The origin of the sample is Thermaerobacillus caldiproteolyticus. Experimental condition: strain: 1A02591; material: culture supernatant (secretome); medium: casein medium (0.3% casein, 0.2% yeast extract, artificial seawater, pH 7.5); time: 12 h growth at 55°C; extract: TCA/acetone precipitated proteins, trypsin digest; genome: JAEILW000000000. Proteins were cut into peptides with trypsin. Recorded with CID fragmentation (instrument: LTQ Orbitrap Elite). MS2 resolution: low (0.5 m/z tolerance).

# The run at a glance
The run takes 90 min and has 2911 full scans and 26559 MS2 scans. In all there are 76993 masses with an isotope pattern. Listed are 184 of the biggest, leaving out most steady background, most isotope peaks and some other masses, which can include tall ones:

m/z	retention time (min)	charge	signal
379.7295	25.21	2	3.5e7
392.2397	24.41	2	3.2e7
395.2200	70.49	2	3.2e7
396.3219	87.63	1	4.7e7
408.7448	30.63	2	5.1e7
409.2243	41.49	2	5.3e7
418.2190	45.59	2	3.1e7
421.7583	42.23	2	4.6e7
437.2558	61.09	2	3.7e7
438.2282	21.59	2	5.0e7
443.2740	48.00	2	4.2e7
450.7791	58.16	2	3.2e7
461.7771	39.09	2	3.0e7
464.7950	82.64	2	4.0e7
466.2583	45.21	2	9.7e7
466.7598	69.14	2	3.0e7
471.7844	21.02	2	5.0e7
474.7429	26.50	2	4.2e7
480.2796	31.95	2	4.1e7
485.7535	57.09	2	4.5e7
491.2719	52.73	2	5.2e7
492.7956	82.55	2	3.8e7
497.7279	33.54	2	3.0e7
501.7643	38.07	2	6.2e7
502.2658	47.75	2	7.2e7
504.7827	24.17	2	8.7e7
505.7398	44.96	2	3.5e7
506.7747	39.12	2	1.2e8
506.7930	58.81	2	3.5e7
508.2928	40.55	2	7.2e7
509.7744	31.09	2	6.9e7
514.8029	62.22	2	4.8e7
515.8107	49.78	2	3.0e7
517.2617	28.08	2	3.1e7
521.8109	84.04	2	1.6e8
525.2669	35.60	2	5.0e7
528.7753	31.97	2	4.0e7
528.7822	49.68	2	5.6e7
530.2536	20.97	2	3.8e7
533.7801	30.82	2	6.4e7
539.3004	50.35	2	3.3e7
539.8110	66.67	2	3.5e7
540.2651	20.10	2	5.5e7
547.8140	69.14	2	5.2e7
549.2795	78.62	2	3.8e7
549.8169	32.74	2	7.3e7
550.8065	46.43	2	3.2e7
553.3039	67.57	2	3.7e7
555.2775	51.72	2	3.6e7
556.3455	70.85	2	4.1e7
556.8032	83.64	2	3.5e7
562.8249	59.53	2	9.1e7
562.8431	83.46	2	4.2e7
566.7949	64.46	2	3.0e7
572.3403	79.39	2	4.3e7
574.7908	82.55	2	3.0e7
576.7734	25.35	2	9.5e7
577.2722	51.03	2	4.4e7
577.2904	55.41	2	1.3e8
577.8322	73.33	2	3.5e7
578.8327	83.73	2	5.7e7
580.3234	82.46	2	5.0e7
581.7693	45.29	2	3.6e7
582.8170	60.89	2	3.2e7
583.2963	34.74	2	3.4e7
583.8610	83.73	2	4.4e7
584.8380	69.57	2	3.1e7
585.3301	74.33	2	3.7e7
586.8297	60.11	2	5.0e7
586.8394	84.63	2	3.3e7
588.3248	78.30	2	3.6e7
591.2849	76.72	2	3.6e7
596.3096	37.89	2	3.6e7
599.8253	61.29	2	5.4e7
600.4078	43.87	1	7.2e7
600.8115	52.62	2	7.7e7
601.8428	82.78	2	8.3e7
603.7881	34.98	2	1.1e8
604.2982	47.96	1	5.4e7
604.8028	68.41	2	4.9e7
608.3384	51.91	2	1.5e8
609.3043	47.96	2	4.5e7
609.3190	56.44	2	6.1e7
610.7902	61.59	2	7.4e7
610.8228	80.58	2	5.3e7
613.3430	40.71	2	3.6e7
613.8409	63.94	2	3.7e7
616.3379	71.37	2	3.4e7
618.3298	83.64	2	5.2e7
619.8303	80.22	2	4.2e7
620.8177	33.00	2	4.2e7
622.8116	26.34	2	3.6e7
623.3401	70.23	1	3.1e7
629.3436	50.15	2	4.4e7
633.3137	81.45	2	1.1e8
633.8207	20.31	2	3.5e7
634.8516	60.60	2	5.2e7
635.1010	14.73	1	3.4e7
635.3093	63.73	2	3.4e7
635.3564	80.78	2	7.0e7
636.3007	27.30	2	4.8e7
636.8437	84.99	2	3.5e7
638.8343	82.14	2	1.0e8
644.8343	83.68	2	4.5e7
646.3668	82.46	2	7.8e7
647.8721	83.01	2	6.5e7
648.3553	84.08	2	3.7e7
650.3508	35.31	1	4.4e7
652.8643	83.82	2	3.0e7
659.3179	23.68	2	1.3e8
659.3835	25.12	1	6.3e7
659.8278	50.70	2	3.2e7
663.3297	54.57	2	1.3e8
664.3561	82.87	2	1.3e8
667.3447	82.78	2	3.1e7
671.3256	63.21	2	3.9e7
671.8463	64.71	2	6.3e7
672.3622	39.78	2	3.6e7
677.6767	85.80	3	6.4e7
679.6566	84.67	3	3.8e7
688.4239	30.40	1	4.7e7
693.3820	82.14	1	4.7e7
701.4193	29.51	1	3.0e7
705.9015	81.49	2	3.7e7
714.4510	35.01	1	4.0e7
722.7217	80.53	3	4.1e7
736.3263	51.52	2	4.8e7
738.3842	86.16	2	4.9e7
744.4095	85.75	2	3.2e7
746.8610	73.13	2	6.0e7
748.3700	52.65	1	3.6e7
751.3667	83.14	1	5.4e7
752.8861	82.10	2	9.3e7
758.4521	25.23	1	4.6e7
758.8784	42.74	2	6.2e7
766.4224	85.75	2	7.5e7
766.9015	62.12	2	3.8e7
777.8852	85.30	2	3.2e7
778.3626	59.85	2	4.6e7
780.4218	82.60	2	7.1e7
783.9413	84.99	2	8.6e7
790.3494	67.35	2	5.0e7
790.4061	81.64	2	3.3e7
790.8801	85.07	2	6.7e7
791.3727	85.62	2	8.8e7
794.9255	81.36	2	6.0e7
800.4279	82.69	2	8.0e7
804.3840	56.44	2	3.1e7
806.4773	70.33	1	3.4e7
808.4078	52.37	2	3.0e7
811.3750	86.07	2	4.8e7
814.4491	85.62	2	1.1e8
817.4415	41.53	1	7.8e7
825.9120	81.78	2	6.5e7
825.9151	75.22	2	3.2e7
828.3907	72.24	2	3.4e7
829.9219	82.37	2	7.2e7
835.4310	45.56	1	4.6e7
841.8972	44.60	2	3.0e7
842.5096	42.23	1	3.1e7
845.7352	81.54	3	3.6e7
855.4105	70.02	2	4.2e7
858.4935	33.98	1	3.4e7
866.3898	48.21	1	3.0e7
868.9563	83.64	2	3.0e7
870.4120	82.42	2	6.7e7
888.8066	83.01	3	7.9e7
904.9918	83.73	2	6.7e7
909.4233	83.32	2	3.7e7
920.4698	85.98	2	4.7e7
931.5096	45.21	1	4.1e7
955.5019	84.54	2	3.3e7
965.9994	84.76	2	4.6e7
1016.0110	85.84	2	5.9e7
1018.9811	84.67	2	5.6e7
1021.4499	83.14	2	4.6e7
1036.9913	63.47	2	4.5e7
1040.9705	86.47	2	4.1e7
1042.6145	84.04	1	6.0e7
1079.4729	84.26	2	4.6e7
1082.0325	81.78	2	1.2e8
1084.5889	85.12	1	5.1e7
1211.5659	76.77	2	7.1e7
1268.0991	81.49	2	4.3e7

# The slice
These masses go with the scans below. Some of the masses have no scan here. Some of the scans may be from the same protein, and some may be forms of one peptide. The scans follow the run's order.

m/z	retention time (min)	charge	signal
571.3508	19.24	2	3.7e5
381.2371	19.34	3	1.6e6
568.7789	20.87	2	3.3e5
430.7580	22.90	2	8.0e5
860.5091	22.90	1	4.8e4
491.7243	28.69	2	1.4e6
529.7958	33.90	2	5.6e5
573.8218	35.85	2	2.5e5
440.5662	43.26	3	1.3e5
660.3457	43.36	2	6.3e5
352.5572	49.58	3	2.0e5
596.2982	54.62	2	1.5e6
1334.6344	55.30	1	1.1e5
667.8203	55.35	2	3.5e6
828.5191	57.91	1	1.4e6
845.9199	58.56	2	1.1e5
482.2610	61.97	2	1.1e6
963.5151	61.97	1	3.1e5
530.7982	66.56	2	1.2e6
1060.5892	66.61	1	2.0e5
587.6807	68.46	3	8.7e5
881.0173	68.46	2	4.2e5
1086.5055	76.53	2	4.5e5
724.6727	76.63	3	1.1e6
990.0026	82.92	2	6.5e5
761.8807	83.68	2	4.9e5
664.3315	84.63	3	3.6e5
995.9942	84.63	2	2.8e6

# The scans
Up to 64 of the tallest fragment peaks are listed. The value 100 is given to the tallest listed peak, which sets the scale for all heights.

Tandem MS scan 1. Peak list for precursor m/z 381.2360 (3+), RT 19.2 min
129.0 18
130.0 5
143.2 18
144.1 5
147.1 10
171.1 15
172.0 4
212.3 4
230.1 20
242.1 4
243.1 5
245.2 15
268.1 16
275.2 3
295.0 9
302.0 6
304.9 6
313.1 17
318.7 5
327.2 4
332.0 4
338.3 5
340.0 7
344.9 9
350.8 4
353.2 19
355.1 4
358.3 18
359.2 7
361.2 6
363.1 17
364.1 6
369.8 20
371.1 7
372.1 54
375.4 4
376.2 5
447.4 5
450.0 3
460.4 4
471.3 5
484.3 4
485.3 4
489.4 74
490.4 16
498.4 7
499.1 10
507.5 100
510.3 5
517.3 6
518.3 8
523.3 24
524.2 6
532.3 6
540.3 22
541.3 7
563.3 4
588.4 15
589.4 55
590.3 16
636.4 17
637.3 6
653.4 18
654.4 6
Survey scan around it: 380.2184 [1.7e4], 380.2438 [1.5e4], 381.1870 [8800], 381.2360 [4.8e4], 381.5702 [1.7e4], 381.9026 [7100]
Candidate peptides:
1. KPEQGLITKK (99%)
Assigned peaks: 147.1 [y1], 245.2 [y4(2+)], 275.2 [y2], 355.1 [b3], 358.3 [y3-H2O], 376.2 [y3], 489.4 [y4], 490.4 [y4 13C], 507.5 [y9(2+)], 540.3 [b5], 541.3 [b5 13C], 653.4 [b6], 654.4 [b6 13C]

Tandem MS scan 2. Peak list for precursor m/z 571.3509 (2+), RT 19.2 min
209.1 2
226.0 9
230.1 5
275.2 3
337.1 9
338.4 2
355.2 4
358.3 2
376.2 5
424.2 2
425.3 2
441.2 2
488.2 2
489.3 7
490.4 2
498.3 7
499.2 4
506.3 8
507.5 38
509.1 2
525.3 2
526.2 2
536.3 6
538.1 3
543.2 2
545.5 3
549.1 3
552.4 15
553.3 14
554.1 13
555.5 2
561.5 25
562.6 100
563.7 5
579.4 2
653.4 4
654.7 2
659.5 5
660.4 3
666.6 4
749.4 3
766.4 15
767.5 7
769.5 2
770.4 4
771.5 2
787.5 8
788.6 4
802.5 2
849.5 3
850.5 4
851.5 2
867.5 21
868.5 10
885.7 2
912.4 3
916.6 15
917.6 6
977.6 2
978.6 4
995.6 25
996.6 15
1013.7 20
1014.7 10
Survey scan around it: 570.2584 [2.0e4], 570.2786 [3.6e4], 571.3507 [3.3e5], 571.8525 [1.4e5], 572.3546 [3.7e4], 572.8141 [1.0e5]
The same neutral mass as scan 1, in a different charge state and at about the same time. The peaks in common include scan 1's b3, b6, y2, y3, y4 and y9(2+).
Candidate peptides:
1. KPEQGLITKK (99%)
Assigned peaks: 209.1 [b2-NH3], 226.0 [b2], 275.2 [y2], 337.1 [b3-H2O], 355.2 [b3], 358.3 [y3-H2O], 376.2 [y3], 489.3 [y4], 490.4 [y4 13C], 507.5 [y9(2+)], 562.6 [p-H2O(2+)], 653.4 [b6], 659.5 [y6], 749.4 [b7-NH3], 766.4 [b7], 767.5 [b7 13C], 769.5 [y7-H2O], 770.4 [y7-NH3], 771.5 [y7-NH3 13C], 787.5 [y7], 788.6 [y7 13C], 849.5 [b8-H2O], 850.5 [b8-NH3], 851.5 [b8-NH3 13C], 867.5 [b8], 868.5 [b8 13C], 916.6 [y8], 917.6 [y8 13C], 977.6 [b9-H2O], 978.6 [b9-NH3], 995.6 [b9], 996.6 [b9 13C], 1013.7 [y9], 1014.7 [y9 13C]

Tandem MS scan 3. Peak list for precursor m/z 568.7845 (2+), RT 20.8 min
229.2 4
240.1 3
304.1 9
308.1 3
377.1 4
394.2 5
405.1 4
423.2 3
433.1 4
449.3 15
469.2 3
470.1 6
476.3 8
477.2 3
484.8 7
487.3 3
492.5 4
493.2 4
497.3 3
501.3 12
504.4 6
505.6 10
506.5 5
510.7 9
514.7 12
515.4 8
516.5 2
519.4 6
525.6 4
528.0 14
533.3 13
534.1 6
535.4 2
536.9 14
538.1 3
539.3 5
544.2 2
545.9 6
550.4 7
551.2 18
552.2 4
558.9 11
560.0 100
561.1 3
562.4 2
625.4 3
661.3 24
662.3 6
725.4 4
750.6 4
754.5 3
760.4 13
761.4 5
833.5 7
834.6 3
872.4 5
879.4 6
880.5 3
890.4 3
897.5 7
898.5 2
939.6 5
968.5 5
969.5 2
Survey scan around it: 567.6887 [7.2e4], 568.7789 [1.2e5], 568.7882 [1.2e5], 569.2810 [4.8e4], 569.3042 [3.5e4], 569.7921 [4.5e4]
Candidate peptides:
1. APAHVVEEER (90%)
Assigned peaks: 240.1 [b3], 304.1 [y2], 433.1 [y3], 449.3 [y7(2+)], 476.3 [b5], 477.2 [b5 13C], 533.3 [y9(2+)], 544.2 [y4-H2O], 560.0 [p-H2O(2+)], 562.4 [y4], 661.3 [y5], 662.3 [y5 13C], 760.4 [y6], 761.4 [y6 13C], 833.5 [b8], 834.6 [b8 13C], 879.4 [y7-H2O], 897.5 [y7], 898.5 [y7 13C], 968.5 [y8], 969.5 [y8 13C]

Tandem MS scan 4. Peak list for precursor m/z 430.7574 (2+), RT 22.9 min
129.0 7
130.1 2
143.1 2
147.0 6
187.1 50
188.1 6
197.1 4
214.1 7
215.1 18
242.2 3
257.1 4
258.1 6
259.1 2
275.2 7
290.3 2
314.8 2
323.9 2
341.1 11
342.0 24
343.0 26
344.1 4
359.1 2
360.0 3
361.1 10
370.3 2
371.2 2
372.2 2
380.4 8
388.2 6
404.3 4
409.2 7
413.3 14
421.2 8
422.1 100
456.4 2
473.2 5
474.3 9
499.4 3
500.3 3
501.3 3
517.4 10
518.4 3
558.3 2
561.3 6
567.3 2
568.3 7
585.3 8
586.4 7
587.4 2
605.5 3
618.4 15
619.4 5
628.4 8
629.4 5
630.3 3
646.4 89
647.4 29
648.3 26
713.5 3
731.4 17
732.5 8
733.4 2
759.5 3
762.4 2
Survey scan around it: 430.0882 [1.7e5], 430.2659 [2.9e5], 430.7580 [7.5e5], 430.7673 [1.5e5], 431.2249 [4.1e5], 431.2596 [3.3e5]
Candidate peptides:
1. TLEEIKK (99%)
Assigned peaks: 187.1 [a2], 215.1 [b2], 275.2 [y2], 370.3 [y3-H2O], 388.2 [y3], 422.1 [p-H2O(2+)], 473.2 [b4], 499.4 [y4-H2O], 517.4 [y4], 518.4 [y4 13C], 568.3 [b5-H2O], 586.4 [b5], 587.4 [b5 13C], 628.4 [y5-H2O], 646.4 [y5], 647.4 [y5 13C], 759.5 [y6]

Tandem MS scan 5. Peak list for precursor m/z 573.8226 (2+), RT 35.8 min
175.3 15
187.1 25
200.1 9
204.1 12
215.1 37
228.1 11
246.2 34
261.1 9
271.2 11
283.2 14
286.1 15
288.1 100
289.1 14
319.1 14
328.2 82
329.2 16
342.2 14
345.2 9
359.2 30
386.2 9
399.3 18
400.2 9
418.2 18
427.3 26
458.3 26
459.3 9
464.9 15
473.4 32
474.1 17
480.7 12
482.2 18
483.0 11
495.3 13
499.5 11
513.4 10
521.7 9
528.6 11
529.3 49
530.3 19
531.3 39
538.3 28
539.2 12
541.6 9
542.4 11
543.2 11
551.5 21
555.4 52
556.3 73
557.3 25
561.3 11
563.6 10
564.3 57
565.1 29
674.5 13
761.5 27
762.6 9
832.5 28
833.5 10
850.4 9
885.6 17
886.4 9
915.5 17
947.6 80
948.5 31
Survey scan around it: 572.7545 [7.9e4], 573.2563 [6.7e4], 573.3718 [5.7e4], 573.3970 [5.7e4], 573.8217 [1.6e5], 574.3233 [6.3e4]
Candidate peptides:
1. AKDASIEATLK (85%)
2. other (15%)
Assigned peaks: 200.1 [b2], 386.2 [b4], 473.4 [b5], 561.3 [y5], 674.5 [y6], 761.5 [y7], 762.6 [y7 13C], 832.5 [y8], 833.5 [y8 13C], 947.6 [y9], 948.5 [y9 13C]

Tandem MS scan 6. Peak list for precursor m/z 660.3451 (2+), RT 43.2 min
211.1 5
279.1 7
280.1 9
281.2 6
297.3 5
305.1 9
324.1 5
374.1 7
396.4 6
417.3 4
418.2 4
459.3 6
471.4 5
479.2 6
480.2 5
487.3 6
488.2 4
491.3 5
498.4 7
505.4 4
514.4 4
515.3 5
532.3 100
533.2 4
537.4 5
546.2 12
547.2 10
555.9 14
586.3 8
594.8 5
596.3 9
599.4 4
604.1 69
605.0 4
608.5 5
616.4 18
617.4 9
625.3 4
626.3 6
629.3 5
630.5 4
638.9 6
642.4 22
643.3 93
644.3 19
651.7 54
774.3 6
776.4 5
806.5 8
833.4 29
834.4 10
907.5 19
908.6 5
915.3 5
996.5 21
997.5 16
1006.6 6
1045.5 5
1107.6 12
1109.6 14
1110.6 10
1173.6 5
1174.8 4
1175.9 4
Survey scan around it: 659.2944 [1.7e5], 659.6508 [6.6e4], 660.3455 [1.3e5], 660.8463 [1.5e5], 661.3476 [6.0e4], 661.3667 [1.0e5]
Candidate peptides:
1. LPLYGDDEAAKK (99%)
Assigned peaks: 211.1 [b2], 324.1 [b3], 417.3 [y4], 459.3 [a4], 487.3 [b4], 546.2 [y5], 604.1 [y11(2+)], 651.7 [p-H2O(2+)], 774.3 [b7], 776.4 [y7], 833.4 [y8], 834.4 [y8 13C], 996.5 [y9], 997.5 [y9 13C], 1045.5 [b10], 1109.6 [y10], 1110.6 [y10 13C], 1173.6 [b11]

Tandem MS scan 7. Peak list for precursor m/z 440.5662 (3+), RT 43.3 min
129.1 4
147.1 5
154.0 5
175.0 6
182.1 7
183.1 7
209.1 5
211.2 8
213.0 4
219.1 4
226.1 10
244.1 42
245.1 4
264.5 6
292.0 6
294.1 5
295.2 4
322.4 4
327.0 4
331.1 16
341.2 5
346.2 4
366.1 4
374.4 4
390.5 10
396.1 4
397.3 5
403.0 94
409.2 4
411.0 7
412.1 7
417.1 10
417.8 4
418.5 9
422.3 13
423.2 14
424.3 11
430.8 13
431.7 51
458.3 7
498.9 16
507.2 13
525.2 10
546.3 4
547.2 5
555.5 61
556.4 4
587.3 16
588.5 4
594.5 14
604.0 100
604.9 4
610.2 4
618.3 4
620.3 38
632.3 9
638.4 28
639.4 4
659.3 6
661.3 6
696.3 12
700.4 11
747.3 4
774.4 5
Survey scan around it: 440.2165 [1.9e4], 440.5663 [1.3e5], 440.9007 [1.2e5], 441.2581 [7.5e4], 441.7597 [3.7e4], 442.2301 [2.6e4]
The same neutral mass as scan 6, at another charge and at about the same time. The peaks in common include scan 6's b2, b7 and y11(2+).
Candidate peptides:
1. LPLYGDDEAAKK (99%)
Assigned peaks: 147.1 [y1], 211.2 [b2], 244.1 [b4(2+)], 331.1 [y6(2+)], 346.2 [y3], 403.0 [y11(3+)], 417.1 [y4 or y8(2+)], 498.9 [y9(2+)], 555.5 [y10(2+)], 587.3 [b11(2+)], 604.0 [y11(2+)], 659.3 [b6], 661.3 [y6], 774.4 [b7]

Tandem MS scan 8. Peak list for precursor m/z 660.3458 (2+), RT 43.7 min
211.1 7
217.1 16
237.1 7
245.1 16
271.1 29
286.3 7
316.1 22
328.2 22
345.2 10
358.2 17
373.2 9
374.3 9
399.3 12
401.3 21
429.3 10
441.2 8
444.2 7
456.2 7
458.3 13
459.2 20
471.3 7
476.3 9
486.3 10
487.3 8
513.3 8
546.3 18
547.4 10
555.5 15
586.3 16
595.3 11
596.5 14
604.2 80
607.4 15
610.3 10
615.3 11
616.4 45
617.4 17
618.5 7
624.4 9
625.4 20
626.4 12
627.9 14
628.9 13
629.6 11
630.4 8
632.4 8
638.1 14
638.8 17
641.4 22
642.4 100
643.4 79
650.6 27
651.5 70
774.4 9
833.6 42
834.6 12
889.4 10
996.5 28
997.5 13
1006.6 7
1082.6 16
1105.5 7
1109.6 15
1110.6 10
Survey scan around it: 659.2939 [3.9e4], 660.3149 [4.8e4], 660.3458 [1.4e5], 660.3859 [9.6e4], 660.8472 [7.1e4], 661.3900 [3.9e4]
Same neutral mass as scan 7, in a different charge state and at about the same time. Recurring here: scan 7's b2, b7, y10(2+) and y11(2+).
Candidate peptides:
1. LPLYGDDEAAKK (90%)
Assigned peaks: 211.1 [b2], 328.2 [y3-H2O], 399.3 [y4-H2O], 459.2 [a4], 546.3 [y5], 555.5 [y10(2+)], 604.2 [y11(2+)], 641.4 [b6-H2O], 651.5 [p-H2O(2+)], 774.4 [b7], 833.6 [y8], 834.6 [y8 13C], 996.5 [y9], 997.5 [y9 13C], 1109.6 [y10], 1110.6 [y10 13C]

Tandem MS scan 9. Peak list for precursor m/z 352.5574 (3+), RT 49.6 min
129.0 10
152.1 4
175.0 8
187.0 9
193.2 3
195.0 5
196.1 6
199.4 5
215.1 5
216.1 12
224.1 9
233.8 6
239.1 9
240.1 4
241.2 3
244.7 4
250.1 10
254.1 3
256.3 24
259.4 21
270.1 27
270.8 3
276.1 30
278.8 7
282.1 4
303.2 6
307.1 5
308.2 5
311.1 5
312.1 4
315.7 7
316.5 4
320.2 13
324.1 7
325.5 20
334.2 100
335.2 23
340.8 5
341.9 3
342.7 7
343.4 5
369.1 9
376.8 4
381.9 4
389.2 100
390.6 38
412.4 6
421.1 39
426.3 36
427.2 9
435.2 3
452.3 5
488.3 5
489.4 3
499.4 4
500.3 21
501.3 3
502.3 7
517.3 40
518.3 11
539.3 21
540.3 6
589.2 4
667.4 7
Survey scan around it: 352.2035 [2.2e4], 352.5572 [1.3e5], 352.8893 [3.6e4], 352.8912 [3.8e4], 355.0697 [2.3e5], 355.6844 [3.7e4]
Candidate peptides:
1. SKPILQLTR (99%)
Assigned peaks: 175.0 [y1], 216.1 [b2], 250.1 [y4-H2O(2+)], 259.4 [y4(2+)], 270.1 [b5(2+)], 276.1 [y2], 315.7 [y5(2+)], 334.2 [b6(2+)], 389.2 [y3], 390.6 [b7(2+)], 421.1 [y7(2+)], 426.3 [b4], 427.2 [b4 13C], 500.3 [y4-NH3], 501.3 [y4-NH3 13C], 517.3 [y4], 518.3 [y4 13C], 539.3 [b5], 540.3 [b5 13C], 667.4 [b6]

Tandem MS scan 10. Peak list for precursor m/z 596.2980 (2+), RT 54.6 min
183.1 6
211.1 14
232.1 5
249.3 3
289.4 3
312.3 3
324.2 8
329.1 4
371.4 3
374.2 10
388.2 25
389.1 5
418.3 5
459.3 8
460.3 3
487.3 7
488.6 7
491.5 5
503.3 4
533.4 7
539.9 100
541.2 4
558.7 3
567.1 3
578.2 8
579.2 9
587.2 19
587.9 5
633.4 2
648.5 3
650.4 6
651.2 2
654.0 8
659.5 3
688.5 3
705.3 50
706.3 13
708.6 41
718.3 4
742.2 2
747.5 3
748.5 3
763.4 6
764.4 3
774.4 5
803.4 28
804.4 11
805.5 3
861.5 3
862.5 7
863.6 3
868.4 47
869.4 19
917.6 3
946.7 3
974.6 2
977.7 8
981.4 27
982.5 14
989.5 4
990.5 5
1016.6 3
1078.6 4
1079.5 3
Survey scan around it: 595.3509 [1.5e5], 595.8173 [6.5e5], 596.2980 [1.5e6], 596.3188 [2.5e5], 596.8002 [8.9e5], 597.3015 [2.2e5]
Compared with scan 6, this peptide measures about 128.09 Da lighter. Recurring here: scan 6's b2, b3, b4 and b7. Shifted by that mass, divided by the ion's charge: that scan's y5 to 418.3 (y4 here), y8 to 705.3 (y7 here), y9 to 868.4 (y8 here), y10 to 981.4 (y9 here), y11(2+) to 539.9 (y10(2+) here).
Candidate peptides:
1. LPLYGDDEAAK (99%)
Assigned peaks: 183.1 [a2], 211.1 [b2], 324.2 [b3], 418.3 [y4], 459.3 [a4], 487.3 [b4], 539.9 [y10(2+)], 587.2 [p-H2O(2+)], 705.3 [y7], 706.3 [y7 13C], 774.4 [b7], 868.4 [y8], 869.4 [y8 13C], 981.4 [y9], 982.5 [y9 13C], 1078.6 [y10], 1079.5 [y10 13C]

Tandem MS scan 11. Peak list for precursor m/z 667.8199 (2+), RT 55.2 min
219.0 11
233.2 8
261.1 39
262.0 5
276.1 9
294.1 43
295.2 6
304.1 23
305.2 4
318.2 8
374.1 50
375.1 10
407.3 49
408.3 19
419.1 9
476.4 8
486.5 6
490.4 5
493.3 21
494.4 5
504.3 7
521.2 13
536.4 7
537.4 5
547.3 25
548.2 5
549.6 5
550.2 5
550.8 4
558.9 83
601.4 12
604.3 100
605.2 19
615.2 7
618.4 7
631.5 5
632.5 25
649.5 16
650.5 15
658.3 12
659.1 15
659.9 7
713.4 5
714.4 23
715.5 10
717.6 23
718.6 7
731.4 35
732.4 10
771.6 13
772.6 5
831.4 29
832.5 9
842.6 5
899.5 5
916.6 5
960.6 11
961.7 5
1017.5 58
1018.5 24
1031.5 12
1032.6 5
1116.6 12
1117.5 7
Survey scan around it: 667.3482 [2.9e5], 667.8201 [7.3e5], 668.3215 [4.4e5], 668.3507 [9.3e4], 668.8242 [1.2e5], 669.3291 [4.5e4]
Candidate peptides:
1. AFVGENLGGADER (99%)
Assigned peaks: 219.0 [b2], 304.1 [y2], 318.2 [b3], 407.3 [y8-H2O(2+)], 419.1 [y3], 490.4 [y4], 504.3 [b5], 547.3 [y5], 548.2 [y5 13C], 558.9 [y11(2+)], 601.4 [b6-NH3], 604.3 [y6], 605.2 [y6 13C], 618.4 [b6], 632.5 [y12(2+)], 659.1 [p-H2O(2+)], 713.4 [b7-H2O], 714.4 [b7-NH3], 715.5 [b7-NH3 13C], 731.4 [b7], 732.4 [b7 13C], 831.4 [y8], 832.5 [y8 13C], 899.5 [b10-NH3], 916.6 [b10], 1017.5 [y10], 1018.5 [y10 13C], 1031.5 [b11], 1032.6 [b11 13C], 1116.6 [y11], 1117.5 [y11 13C]

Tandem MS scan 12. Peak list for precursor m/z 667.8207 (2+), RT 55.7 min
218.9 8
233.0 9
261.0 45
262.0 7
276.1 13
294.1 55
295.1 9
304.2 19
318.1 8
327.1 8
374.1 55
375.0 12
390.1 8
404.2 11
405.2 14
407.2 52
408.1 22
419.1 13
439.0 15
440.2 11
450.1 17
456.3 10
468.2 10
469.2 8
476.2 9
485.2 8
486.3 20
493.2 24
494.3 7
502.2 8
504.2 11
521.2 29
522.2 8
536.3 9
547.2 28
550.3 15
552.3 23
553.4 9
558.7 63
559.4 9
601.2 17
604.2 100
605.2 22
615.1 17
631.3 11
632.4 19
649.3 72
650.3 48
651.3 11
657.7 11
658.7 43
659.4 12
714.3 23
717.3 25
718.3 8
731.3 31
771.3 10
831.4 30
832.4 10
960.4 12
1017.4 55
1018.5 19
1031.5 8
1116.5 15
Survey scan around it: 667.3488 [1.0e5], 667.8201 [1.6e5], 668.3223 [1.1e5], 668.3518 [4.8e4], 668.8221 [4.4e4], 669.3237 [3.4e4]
The same precursor as scan 11. Shared peaks include that scan's y3, y5, y6, y8, y10, y11, y11(2+) and y12(2+).
Candidate peptides:
1. AFVGENLGGADER (99%)
Assigned peaks: 304.2 [y2], 318.1 [b3], 419.1 [y3], 476.2 [a5], 486.3 [b5-H2O], 504.2 [b5], 547.2 [y5], 558.7 [y11(2+)], 601.2 [b6-NH3], 604.2 [y6], 605.2 [y6 13C], 632.4 [y12(2+)], 658.7 [p-H2O(2+)], 714.3 [b7-NH3], 717.3 [y7], 718.3 [y7 13C], 731.3 [b7], 771.3 [b8-NH3], 831.4 [y8], 832.4 [y8 13C], 960.4 [y9], 1017.4 [y10], 1018.5 [y10 13C], 1031.5 [b11], 1116.5 [y11]

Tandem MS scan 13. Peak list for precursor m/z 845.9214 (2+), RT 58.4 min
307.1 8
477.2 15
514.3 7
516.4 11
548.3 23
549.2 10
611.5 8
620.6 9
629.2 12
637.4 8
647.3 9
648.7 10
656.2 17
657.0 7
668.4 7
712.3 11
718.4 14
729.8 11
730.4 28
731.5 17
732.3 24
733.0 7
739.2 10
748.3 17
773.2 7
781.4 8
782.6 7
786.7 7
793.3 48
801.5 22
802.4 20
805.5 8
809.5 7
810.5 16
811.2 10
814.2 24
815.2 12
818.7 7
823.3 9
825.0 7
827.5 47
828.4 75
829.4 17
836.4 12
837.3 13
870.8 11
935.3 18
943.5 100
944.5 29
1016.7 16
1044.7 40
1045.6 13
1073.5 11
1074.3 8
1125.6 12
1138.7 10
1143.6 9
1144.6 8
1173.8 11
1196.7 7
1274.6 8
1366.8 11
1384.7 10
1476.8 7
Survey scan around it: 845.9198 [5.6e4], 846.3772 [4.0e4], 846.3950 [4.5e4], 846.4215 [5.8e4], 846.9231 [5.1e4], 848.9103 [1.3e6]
Candidate peptides:
1. TISDTETPQGIAAVC[+57.0215]K (99%)
Assigned peaks: 307.1 [y2], 477.2 [y4], 548.3 [y5], 549.2 [y5 13C], 629.2 [b6-H2O], 647.3 [b6], 718.4 [y7], 748.3 [b7], 827.5 [b8-H2O], 943.5 [y9], 944.5 [y9 13C], 1044.7 [y10], 1045.6 [y10 13C], 1125.6 [b11-H2O], 1143.6 [b11], 1144.6 [b11 13C], 1196.7 [b12-H2O], 1274.6 [y12], 1384.7 [b14], 1476.8 [y14]

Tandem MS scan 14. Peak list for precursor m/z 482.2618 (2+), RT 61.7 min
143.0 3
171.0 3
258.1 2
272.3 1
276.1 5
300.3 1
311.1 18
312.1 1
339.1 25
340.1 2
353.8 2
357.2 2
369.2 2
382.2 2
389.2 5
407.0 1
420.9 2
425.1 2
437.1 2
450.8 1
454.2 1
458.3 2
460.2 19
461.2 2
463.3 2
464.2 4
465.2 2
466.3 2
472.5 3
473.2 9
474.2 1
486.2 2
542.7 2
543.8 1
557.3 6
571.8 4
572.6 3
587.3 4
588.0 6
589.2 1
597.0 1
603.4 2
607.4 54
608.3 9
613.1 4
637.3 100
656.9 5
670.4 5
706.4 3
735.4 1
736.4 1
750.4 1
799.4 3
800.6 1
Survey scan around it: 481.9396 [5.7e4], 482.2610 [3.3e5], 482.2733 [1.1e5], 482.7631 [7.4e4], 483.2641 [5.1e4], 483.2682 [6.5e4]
Candidate peptides:
1. EGAVFAIEK (95%)
Assigned peaks: 276.1 [y2], 339.1 [b4-H2O], 389.2 [y3], 460.2 [y4], 461.2 [y4 13C], 473.2 [p-H2O(2+)], 486.2 [b5-H2O], 557.3 [b6-H2O], 607.4 [y5], 608.3 [y5 13C], 670.4 [b7-H2O], 706.4 [y6], 799.4 [b8-H2O], 800.6 [b8-H2O 13C]

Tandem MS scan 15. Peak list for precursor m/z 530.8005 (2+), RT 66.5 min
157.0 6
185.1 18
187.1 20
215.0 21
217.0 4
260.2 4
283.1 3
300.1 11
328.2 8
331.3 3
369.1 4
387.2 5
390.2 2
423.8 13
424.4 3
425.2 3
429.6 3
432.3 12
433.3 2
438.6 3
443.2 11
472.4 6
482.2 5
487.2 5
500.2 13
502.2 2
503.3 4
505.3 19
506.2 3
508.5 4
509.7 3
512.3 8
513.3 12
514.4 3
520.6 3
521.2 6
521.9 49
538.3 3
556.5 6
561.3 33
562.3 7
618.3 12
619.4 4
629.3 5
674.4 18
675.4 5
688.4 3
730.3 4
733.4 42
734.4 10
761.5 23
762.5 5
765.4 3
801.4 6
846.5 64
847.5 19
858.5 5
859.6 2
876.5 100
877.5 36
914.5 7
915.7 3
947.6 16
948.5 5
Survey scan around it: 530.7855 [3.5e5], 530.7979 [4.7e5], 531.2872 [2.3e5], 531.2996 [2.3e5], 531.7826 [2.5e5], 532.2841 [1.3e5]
Candidate peptides:
1. LADSLETALK (99%)
Assigned peaks: 185.1 [b2], 260.2 [y2], 300.1 [b3], 331.3 [y3], 369.1 [b4-H2O], 387.2 [b4], 432.3 [y4], 433.3 [y4 13C], 482.2 [b5-H2O], 500.2 [b5], 521.9 [p-H2O(2+)], 561.3 [y5], 562.3 [y5 13C], 629.3 [b6], 674.4 [y6], 675.4 [y6 13C], 730.3 [b7], 761.5 [y7], 762.5 [y7 13C], 801.4 [b8], 858.5 [y8-H2O], 859.6 [y8-H2O 13C], 876.5 [y8], 877.5 [y8 13C], 914.5 [b9], 947.6 [y9], 948.5 [y9 13C]

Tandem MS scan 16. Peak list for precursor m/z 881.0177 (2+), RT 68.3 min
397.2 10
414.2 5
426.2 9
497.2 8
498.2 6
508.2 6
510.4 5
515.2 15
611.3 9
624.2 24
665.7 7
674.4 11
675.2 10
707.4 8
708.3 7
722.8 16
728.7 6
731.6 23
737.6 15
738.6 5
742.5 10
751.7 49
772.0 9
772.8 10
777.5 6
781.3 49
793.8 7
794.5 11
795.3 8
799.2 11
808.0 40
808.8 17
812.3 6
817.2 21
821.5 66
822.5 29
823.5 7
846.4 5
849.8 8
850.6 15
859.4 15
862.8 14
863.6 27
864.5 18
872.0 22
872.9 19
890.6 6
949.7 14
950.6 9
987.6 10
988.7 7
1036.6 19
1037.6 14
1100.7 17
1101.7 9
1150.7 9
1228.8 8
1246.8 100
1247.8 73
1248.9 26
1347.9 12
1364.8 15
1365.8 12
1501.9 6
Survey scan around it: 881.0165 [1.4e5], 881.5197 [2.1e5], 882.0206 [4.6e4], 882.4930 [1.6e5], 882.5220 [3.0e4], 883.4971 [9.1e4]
Candidate peptides:
1. AEVNTPLSKPITLHIK (99%)
Assigned peaks: 397.2 [b4-NH3 or y3], 414.2 [b4], 497.2 [b5-H2O], 510.4 [y4], 515.2 [b5], 611.3 [y5], 624.2 [y11(2+)], 665.7 [y12-H2O(2+)], 707.4 [b7-H2O], 731.6 [y13(2+)], 751.7 [b14(2+)], 772.0 [y14-H2O(2+)], 781.3 [y14(2+)], 794.5 [b8-H2O], 808.0 [b15(2+)], 812.3 [b8], 821.5 [y7], 822.5 [y7 13C], 872.0 [p-H2O(2+)], 949.7 [y8], 950.6 [y8 13C], 1036.6 [y9], 1037.6 [b10], 1150.7 [b11], 1228.8 [y11-H2O], 1246.8 [y11], 1247.8 [y11 13C], 1347.9 [y12], 1364.8 [b13], 1365.8 [b13 13C], 1501.9 [b14]

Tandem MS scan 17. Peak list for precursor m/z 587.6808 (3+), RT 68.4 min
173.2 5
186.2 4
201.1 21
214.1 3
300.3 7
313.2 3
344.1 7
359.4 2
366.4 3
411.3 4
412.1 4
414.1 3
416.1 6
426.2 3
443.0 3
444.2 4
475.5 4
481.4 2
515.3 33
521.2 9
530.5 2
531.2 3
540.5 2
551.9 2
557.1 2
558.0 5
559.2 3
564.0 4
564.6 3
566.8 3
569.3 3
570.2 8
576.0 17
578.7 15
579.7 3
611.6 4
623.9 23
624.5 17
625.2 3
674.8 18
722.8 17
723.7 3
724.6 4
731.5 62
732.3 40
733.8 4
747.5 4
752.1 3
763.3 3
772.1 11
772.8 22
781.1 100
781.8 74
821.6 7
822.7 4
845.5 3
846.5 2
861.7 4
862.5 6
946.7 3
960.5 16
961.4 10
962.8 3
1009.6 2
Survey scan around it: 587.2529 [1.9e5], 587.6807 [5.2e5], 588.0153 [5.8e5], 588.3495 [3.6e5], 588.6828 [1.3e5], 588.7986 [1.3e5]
The same neutral mass as scan 16, at another charge and at about the same time. The peaks in common include that scan's b4, b5, y5, y7, y11(2+), y13(2+) and y14(2+).
Candidate peptides:
1. AEVNTPLSKPITLHIK (99%)
Assigned peaks: 173.2 [a2], 201.1 [b2], 300.3 [b3], 414.1 [b4], 475.5 [y8(2+)], 515.3 [b5], 521.2 [y14(3+)], 611.6 [y5], 623.9 [y11(2+)], 674.8 [y12(2+)], 722.8 [y13-H2O(2+)], 724.6 [y6], 731.5 [y13(2+)], 772.1 [y14-H2O(2+)], 781.1 [y14(2+)], 821.6 [y7], 822.7 [y7 13C]

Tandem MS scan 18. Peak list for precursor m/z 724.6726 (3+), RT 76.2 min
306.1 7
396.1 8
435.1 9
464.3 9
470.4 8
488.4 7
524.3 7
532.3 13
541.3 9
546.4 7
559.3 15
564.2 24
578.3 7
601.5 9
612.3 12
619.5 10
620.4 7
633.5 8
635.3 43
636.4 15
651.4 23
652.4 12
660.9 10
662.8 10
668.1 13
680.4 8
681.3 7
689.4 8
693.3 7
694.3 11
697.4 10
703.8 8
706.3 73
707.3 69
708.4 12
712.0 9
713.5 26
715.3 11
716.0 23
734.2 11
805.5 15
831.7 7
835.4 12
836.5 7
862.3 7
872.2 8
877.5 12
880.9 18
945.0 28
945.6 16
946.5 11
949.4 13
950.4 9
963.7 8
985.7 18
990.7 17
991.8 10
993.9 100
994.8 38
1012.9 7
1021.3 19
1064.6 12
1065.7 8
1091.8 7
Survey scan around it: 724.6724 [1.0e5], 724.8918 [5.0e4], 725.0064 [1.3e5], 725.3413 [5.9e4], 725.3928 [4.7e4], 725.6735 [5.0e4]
Candidate peptides:
1. WPEVRPELTDNEAAEEMR (99%)
Assigned peaks: 306.1 [y2], 435.1 [y3], 564.2 [y4], 612.3 [b10(2+)], 635.3 [y5], 636.4 [y5 13C], 689.4 [y6-NH3], 706.3 [y6], 835.4 [y7], 836.5 [y7 13C], 945.0 [y16(2+)], 949.4 [y8], 950.4 [y8 13C], 993.9 [y17(2+)]

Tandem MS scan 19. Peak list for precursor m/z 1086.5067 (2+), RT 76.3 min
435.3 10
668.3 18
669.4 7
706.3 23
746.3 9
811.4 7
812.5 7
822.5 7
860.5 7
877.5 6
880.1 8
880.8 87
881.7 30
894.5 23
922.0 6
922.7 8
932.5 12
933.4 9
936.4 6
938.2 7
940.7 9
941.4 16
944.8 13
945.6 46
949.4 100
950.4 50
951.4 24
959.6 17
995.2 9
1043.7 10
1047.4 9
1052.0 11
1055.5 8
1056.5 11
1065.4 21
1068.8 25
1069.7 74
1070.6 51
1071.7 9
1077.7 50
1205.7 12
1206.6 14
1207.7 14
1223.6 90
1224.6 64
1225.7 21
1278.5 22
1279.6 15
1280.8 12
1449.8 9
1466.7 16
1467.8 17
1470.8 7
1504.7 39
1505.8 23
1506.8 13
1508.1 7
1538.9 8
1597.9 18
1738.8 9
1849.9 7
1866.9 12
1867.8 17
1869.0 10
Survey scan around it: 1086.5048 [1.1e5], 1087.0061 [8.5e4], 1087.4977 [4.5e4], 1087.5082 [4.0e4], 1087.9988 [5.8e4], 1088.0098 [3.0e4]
The same neutral mass as scan 18, in a different charge state and at about the same time. The peaks in common include that scan's y3, y6 and y8.
Candidate peptides:
1. WPEVRPELTDNEAAEEMR (99%)
Assigned peaks: 435.3 [y3], 668.3 [b5], 669.4 [b5 13C], 706.3 [y6], 860.5 [b15-H2O(2+)], 877.5 [b7-NH3], 880.8 [y15(2+)], 894.5 [b7], 949.4 [y8], 950.4 [y8 13C], 1047.4 [y9-NH3], 1077.7 [p-H2O(2+)], 1206.6 [b10-NH3], 1223.6 [b10], 1224.6 [b10 13C], 1278.5 [y11], 1279.6 [y11 13C], 1466.7 [b12], 1467.8 [b12 13C], 1504.7 [y13], 1505.8 [y13 13C], 1849.9 [b16-NH3], 1866.9 [b16], 1867.8 [b16 13C]

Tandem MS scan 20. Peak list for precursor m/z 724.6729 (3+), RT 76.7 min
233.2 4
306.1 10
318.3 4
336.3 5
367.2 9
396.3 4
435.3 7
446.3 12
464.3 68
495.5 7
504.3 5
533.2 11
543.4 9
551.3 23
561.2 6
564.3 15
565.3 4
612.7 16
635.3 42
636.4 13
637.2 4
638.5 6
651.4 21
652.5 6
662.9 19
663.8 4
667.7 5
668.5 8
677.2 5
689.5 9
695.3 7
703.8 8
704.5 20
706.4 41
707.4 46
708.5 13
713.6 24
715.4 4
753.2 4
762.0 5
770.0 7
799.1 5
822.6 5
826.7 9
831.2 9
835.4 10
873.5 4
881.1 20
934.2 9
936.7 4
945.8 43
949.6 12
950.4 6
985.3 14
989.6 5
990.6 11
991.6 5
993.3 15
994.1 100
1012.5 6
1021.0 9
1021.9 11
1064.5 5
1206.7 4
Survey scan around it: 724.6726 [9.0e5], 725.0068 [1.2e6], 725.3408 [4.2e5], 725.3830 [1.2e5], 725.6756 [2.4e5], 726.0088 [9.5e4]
The same precursor as scan 18 and at about the same time. The peaks in common include scan 18's b10(2+), y2, y3, y4, y5, y6, y7 and y8.
Candidate peptides:
1. WPEVRPELTDNEAAEEMR (99%)
Assigned peaks: 306.1 [y2], 318.3 [y5(2+)], 435.3 [y3], 504.3 [b8(2+)], 564.3 [y4], 565.3 [y4 13C], 612.7 [b10(2+)], 635.3 [y5], 636.4 [y5 13C], 651.4 [b5-NH3], 652.5 [b5-NH3 13C], 662.9 [y17(3+)], 668.5 [b5], 695.3 [y12-H2O(2+)], 704.5 [y12(2+)], 706.4 [y6], 831.2 [y14(2+)], 835.4 [y7], 934.2 [b16(2+)], 949.6 [y8], 950.4 [y8 13C], 989.6 [b8-H2O], 990.6 [b17-H2O(2+) or b8-NH3], 1064.5 [y9]

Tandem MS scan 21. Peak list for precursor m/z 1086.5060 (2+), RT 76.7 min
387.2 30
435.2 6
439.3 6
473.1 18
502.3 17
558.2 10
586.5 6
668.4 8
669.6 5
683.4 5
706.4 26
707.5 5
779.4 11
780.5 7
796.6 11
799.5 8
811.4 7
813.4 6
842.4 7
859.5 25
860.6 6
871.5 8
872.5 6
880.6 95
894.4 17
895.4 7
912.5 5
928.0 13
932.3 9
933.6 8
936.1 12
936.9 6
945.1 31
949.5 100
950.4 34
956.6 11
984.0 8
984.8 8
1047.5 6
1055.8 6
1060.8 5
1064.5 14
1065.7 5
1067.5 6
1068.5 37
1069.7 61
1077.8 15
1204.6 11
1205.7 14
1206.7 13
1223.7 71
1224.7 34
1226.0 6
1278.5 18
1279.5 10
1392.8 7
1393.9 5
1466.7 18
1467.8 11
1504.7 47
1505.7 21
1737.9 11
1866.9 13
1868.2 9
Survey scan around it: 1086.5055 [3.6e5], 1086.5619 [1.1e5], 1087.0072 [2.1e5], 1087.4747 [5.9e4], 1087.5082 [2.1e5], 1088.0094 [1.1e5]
The same neutral mass as scan 20, in a different charge state and at about the same time. Recurring here: that scan's b5, y3, y6, y8 and y9.
Candidate peptides:
1. WPEVRPELTDNEAAEEMR (99%)
Assigned peaks: 435.2 [y3], 668.4 [b5], 706.4 [y6], 707.5 [y6 13C], 871.5 [y15-H2O(2+)], 880.6 [y15(2+)], 894.4 [b7], 895.4 [b7 13C], 936.1 [y16-H2O(2+)], 945.1 [y16(2+)], 949.5 [y8], 950.4 [y8 13C], 1047.5 [y9-NH3], 1064.5 [y9], 1077.8 [p-H2O(2+)], 1205.7 [b10-H2O], 1206.7 [b10-H2O 13C], 1223.7 [b10], 1224.7 [b10 13C], 1278.5 [y11], 1279.5 [y11 13C], 1466.7 [b12], 1467.8 [b12 13C], 1504.7 [y13], 1505.7 [y13 13C], 1737.9 [b15], 1866.9 [b16]

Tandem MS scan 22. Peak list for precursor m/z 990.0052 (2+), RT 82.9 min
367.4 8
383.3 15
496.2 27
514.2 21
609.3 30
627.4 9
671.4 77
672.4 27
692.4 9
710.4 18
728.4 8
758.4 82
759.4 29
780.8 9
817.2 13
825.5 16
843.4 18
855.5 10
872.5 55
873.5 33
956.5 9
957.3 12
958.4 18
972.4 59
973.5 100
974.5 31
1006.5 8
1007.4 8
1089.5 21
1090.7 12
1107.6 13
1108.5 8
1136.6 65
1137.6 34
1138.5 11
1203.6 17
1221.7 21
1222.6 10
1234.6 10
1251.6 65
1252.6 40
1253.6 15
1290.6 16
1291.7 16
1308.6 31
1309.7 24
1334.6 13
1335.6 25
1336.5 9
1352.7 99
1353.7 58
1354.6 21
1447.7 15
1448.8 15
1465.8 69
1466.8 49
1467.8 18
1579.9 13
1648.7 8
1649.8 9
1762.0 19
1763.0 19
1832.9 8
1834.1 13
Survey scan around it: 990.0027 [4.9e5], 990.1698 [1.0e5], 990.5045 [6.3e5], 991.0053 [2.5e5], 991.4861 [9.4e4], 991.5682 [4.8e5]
Candidate peptides:
1. ETVAILTDYTNSPNEIAK (99%)
Assigned peaks: 383.3 [b4-H2O], 496.2 [b5-H2O], 514.2 [b5], 609.3 [b6-H2O], 627.4 [b6], 671.4 [y6], 672.4 [y6 13C], 710.4 [b7-H2O], 728.4 [b7], 758.4 [y7], 759.4 [y7 13C], 825.5 [b8-H2O], 843.4 [b8], 872.5 [y8], 873.5 [y8 13C], 956.5 [y9-NH3], 973.5 [y9], 974.5 [y9 13C], 1006.5 [b9], 1089.5 [b10-H2O], 1090.7 [b10-H2O 13C], 1107.6 [b10], 1108.5 [b10 13C], 1136.6 [y10], 1137.6 [y10 13C], 1203.6 [b11-H2O], 1221.7 [b11], 1222.6 [b11 13C], 1234.6 [y11-NH3], 1251.6 [y11], 1252.6 [y11 13C], 1290.6 [b12-H2O], 1291.7 [b12-NH3], 1308.6 [b12], 1309.7 [b12 13C], 1334.6 [y12-H2O], 1335.6 [y12-NH3], 1336.5 [y12-NH3 13C], 1352.7 [y12], 1353.7 [y12 13C], 1448.8 [y13-NH3], 1465.8 [y13], 1466.8 [y13 13C], 1648.7 [b15], 1649.8 [y15], 1762.0 [b16], 1763.0 [b16 13C], 1832.9 [b17]

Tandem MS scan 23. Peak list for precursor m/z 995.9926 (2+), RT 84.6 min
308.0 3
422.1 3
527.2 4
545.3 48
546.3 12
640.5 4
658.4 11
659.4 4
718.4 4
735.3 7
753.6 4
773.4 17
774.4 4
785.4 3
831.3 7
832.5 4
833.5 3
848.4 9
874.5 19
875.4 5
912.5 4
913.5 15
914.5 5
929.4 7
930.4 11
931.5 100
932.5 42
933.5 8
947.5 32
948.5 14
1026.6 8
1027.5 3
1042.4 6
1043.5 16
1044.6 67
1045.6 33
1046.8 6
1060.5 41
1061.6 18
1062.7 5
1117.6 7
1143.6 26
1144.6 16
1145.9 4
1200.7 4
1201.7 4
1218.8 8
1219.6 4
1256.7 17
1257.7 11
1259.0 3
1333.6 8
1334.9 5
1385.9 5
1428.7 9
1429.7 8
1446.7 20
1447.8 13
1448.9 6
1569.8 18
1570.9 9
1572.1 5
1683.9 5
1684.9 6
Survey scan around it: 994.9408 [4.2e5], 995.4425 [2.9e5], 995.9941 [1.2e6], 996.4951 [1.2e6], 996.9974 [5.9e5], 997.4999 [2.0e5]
Candidate peptides:
1. FC[+57.0215]NPSELVIGTDIPATEK (99%)
Assigned peaks: 308.0 [b2], 422.1 [b3], 527.2 [y5-H2O], 545.3 [y5], 546.3 [y5 13C], 640.5 [y6-H2O], 658.4 [y6], 659.4 [y6 13C], 735.3 [b6], 773.4 [y7], 774.4 [y7 13C], 785.4 [y15(2+)], 831.3 [b7-NH3], 832.5 [b7-NH3 13C], 848.4 [b7], 874.5 [y8], 875.4 [y8 13C], 913.5 [y9-H2O or y17-H2O(2+)], 929.4 [b8-H2O], 930.4 [b8-NH3], 931.5 [y9], 932.5 [y9 13C], 947.5 [b8], 948.5 [b8 13C], 1026.6 [y10-H2O], 1042.4 [b9-H2O], 1043.5 [b9-NH3], 1044.6 [y10], 1045.6 [y10 13C], 1060.5 [b9], 1061.6 [b9 13C], 1117.6 [b10], 1143.6 [y11], 1144.6 [y11 13C], 1200.7 [b11-H2O], 1256.7 [y12], 1257.7 [y12 13C], 1333.6 [b12], 1428.7 [b13-H2O], 1446.7 [b13], 1447.8 [b13 13C], 1569.8 [y15], 1570.9 [y15 13C], 1683.9 [y16], 1684.9 [y16 13C]

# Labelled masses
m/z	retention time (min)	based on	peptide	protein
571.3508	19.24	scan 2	KPEQGLITKK	Precorrin-6Y C5,15-methyltransferase (Decarboxylating) (A0A7V9Z8H4)
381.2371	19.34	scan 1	KPEQGLITKK	Precorrin-6Y C5,15-methyltransferase (Decarboxylating) (A0A7V9Z8H4)
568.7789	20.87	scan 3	APAHVVEEER	valS
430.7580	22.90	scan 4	TLEEIKK	uvrA
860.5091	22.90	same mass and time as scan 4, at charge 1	TLEEIKK	uvrA
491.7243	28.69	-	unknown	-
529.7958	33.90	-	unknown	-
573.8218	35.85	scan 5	AKDASIEATLK	valS
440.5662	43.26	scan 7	LPLYGDDEAAKK	valS
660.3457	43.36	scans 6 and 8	LPLYGDDEAAKK	valS
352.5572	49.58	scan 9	SKPILQLTR	Precorrin-6Y C5,15-methyltransferase (Decarboxylating) (A0A7V9Z8H4)
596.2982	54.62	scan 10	LPLYGDDEAAK	valS
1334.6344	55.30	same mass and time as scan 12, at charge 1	AFVGENLGGADER	Precorrin-6Y C5,15-methyltransferase (Decarboxylating) (A0A7V9Z8H4)
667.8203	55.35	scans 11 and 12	AFVGENLGGADER	Precorrin-6Y C5,15-methyltransferase (Decarboxylating) (A0A7V9Z8H4)
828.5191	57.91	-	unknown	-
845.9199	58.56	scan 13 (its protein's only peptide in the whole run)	TISDTETPQGIAAVC[+57.0215]K	TrmH family RNA methyltransferase (A0A7V9Z489) (rests on one peptide)
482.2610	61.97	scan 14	EGAVFAIEK	Precorrin-6Y C5,15-methyltransferase (Decarboxylating) (A0A7V9Z8H4)
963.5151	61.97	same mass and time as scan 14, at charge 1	EGAVFAIEK	Precorrin-6Y C5,15-methyltransferase (Decarboxylating) (A0A7V9Z8H4)
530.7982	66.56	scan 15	LADSLETALK	uvrA
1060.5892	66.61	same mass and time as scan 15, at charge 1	LADSLETALK	uvrA
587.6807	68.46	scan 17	AEVNTPLSKPITLHIK	valS
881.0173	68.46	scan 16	AEVNTPLSKPITLHIK	valS
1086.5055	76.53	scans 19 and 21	WPEVRPELTDNEAAEEMR	valS
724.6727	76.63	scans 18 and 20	WPEVRPELTDNEAAEEMR	valS
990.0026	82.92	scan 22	ETVAILTDYTNSPNEIAK	Precorrin-6Y C5,15-methyltransferase (Decarboxylating) (A0A7V9Z8H4)
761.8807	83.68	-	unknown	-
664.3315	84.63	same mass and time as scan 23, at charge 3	FC[+57.0215]NPSELVIGTDIPATEK	valS
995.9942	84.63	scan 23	FC[+57.0215]NPSELVIGTDIPATEK	valS

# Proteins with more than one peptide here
- Scans 1, 2, 9, 11, 12, 14 and 22: 5 peptides of Precorrin-6Y C5,15-methyltransferase (Decarboxylating) (HNR31_002705, A0A7V9Z8H4, Thermaerobacillus caldiproteolyticus). These scans cover residues 136-153, 165-177, 221-230, 268-276 and 375-383 of its 401 residues.
- Scans 3, 5, 6, 7, 8, 10, 16, 17, 18, 19, 20, 21 and 23: 7 peptides of Valine--tRNA ligase (valS, A0A7V9Z428, Thermaerobacillus caldiproteolyticus). These scans cover residues 656-667, 711-728, 742-768, 777-794 and 849-858 of its 880 residues.
- Scans 4 and 15: 2 peptides of UvrABC system protein A (uvrA, A0A7V9Z892, Thermaerobacillus caldiproteolyticus). These scans cover residues 167-173 and 219-228 of its 954 residues.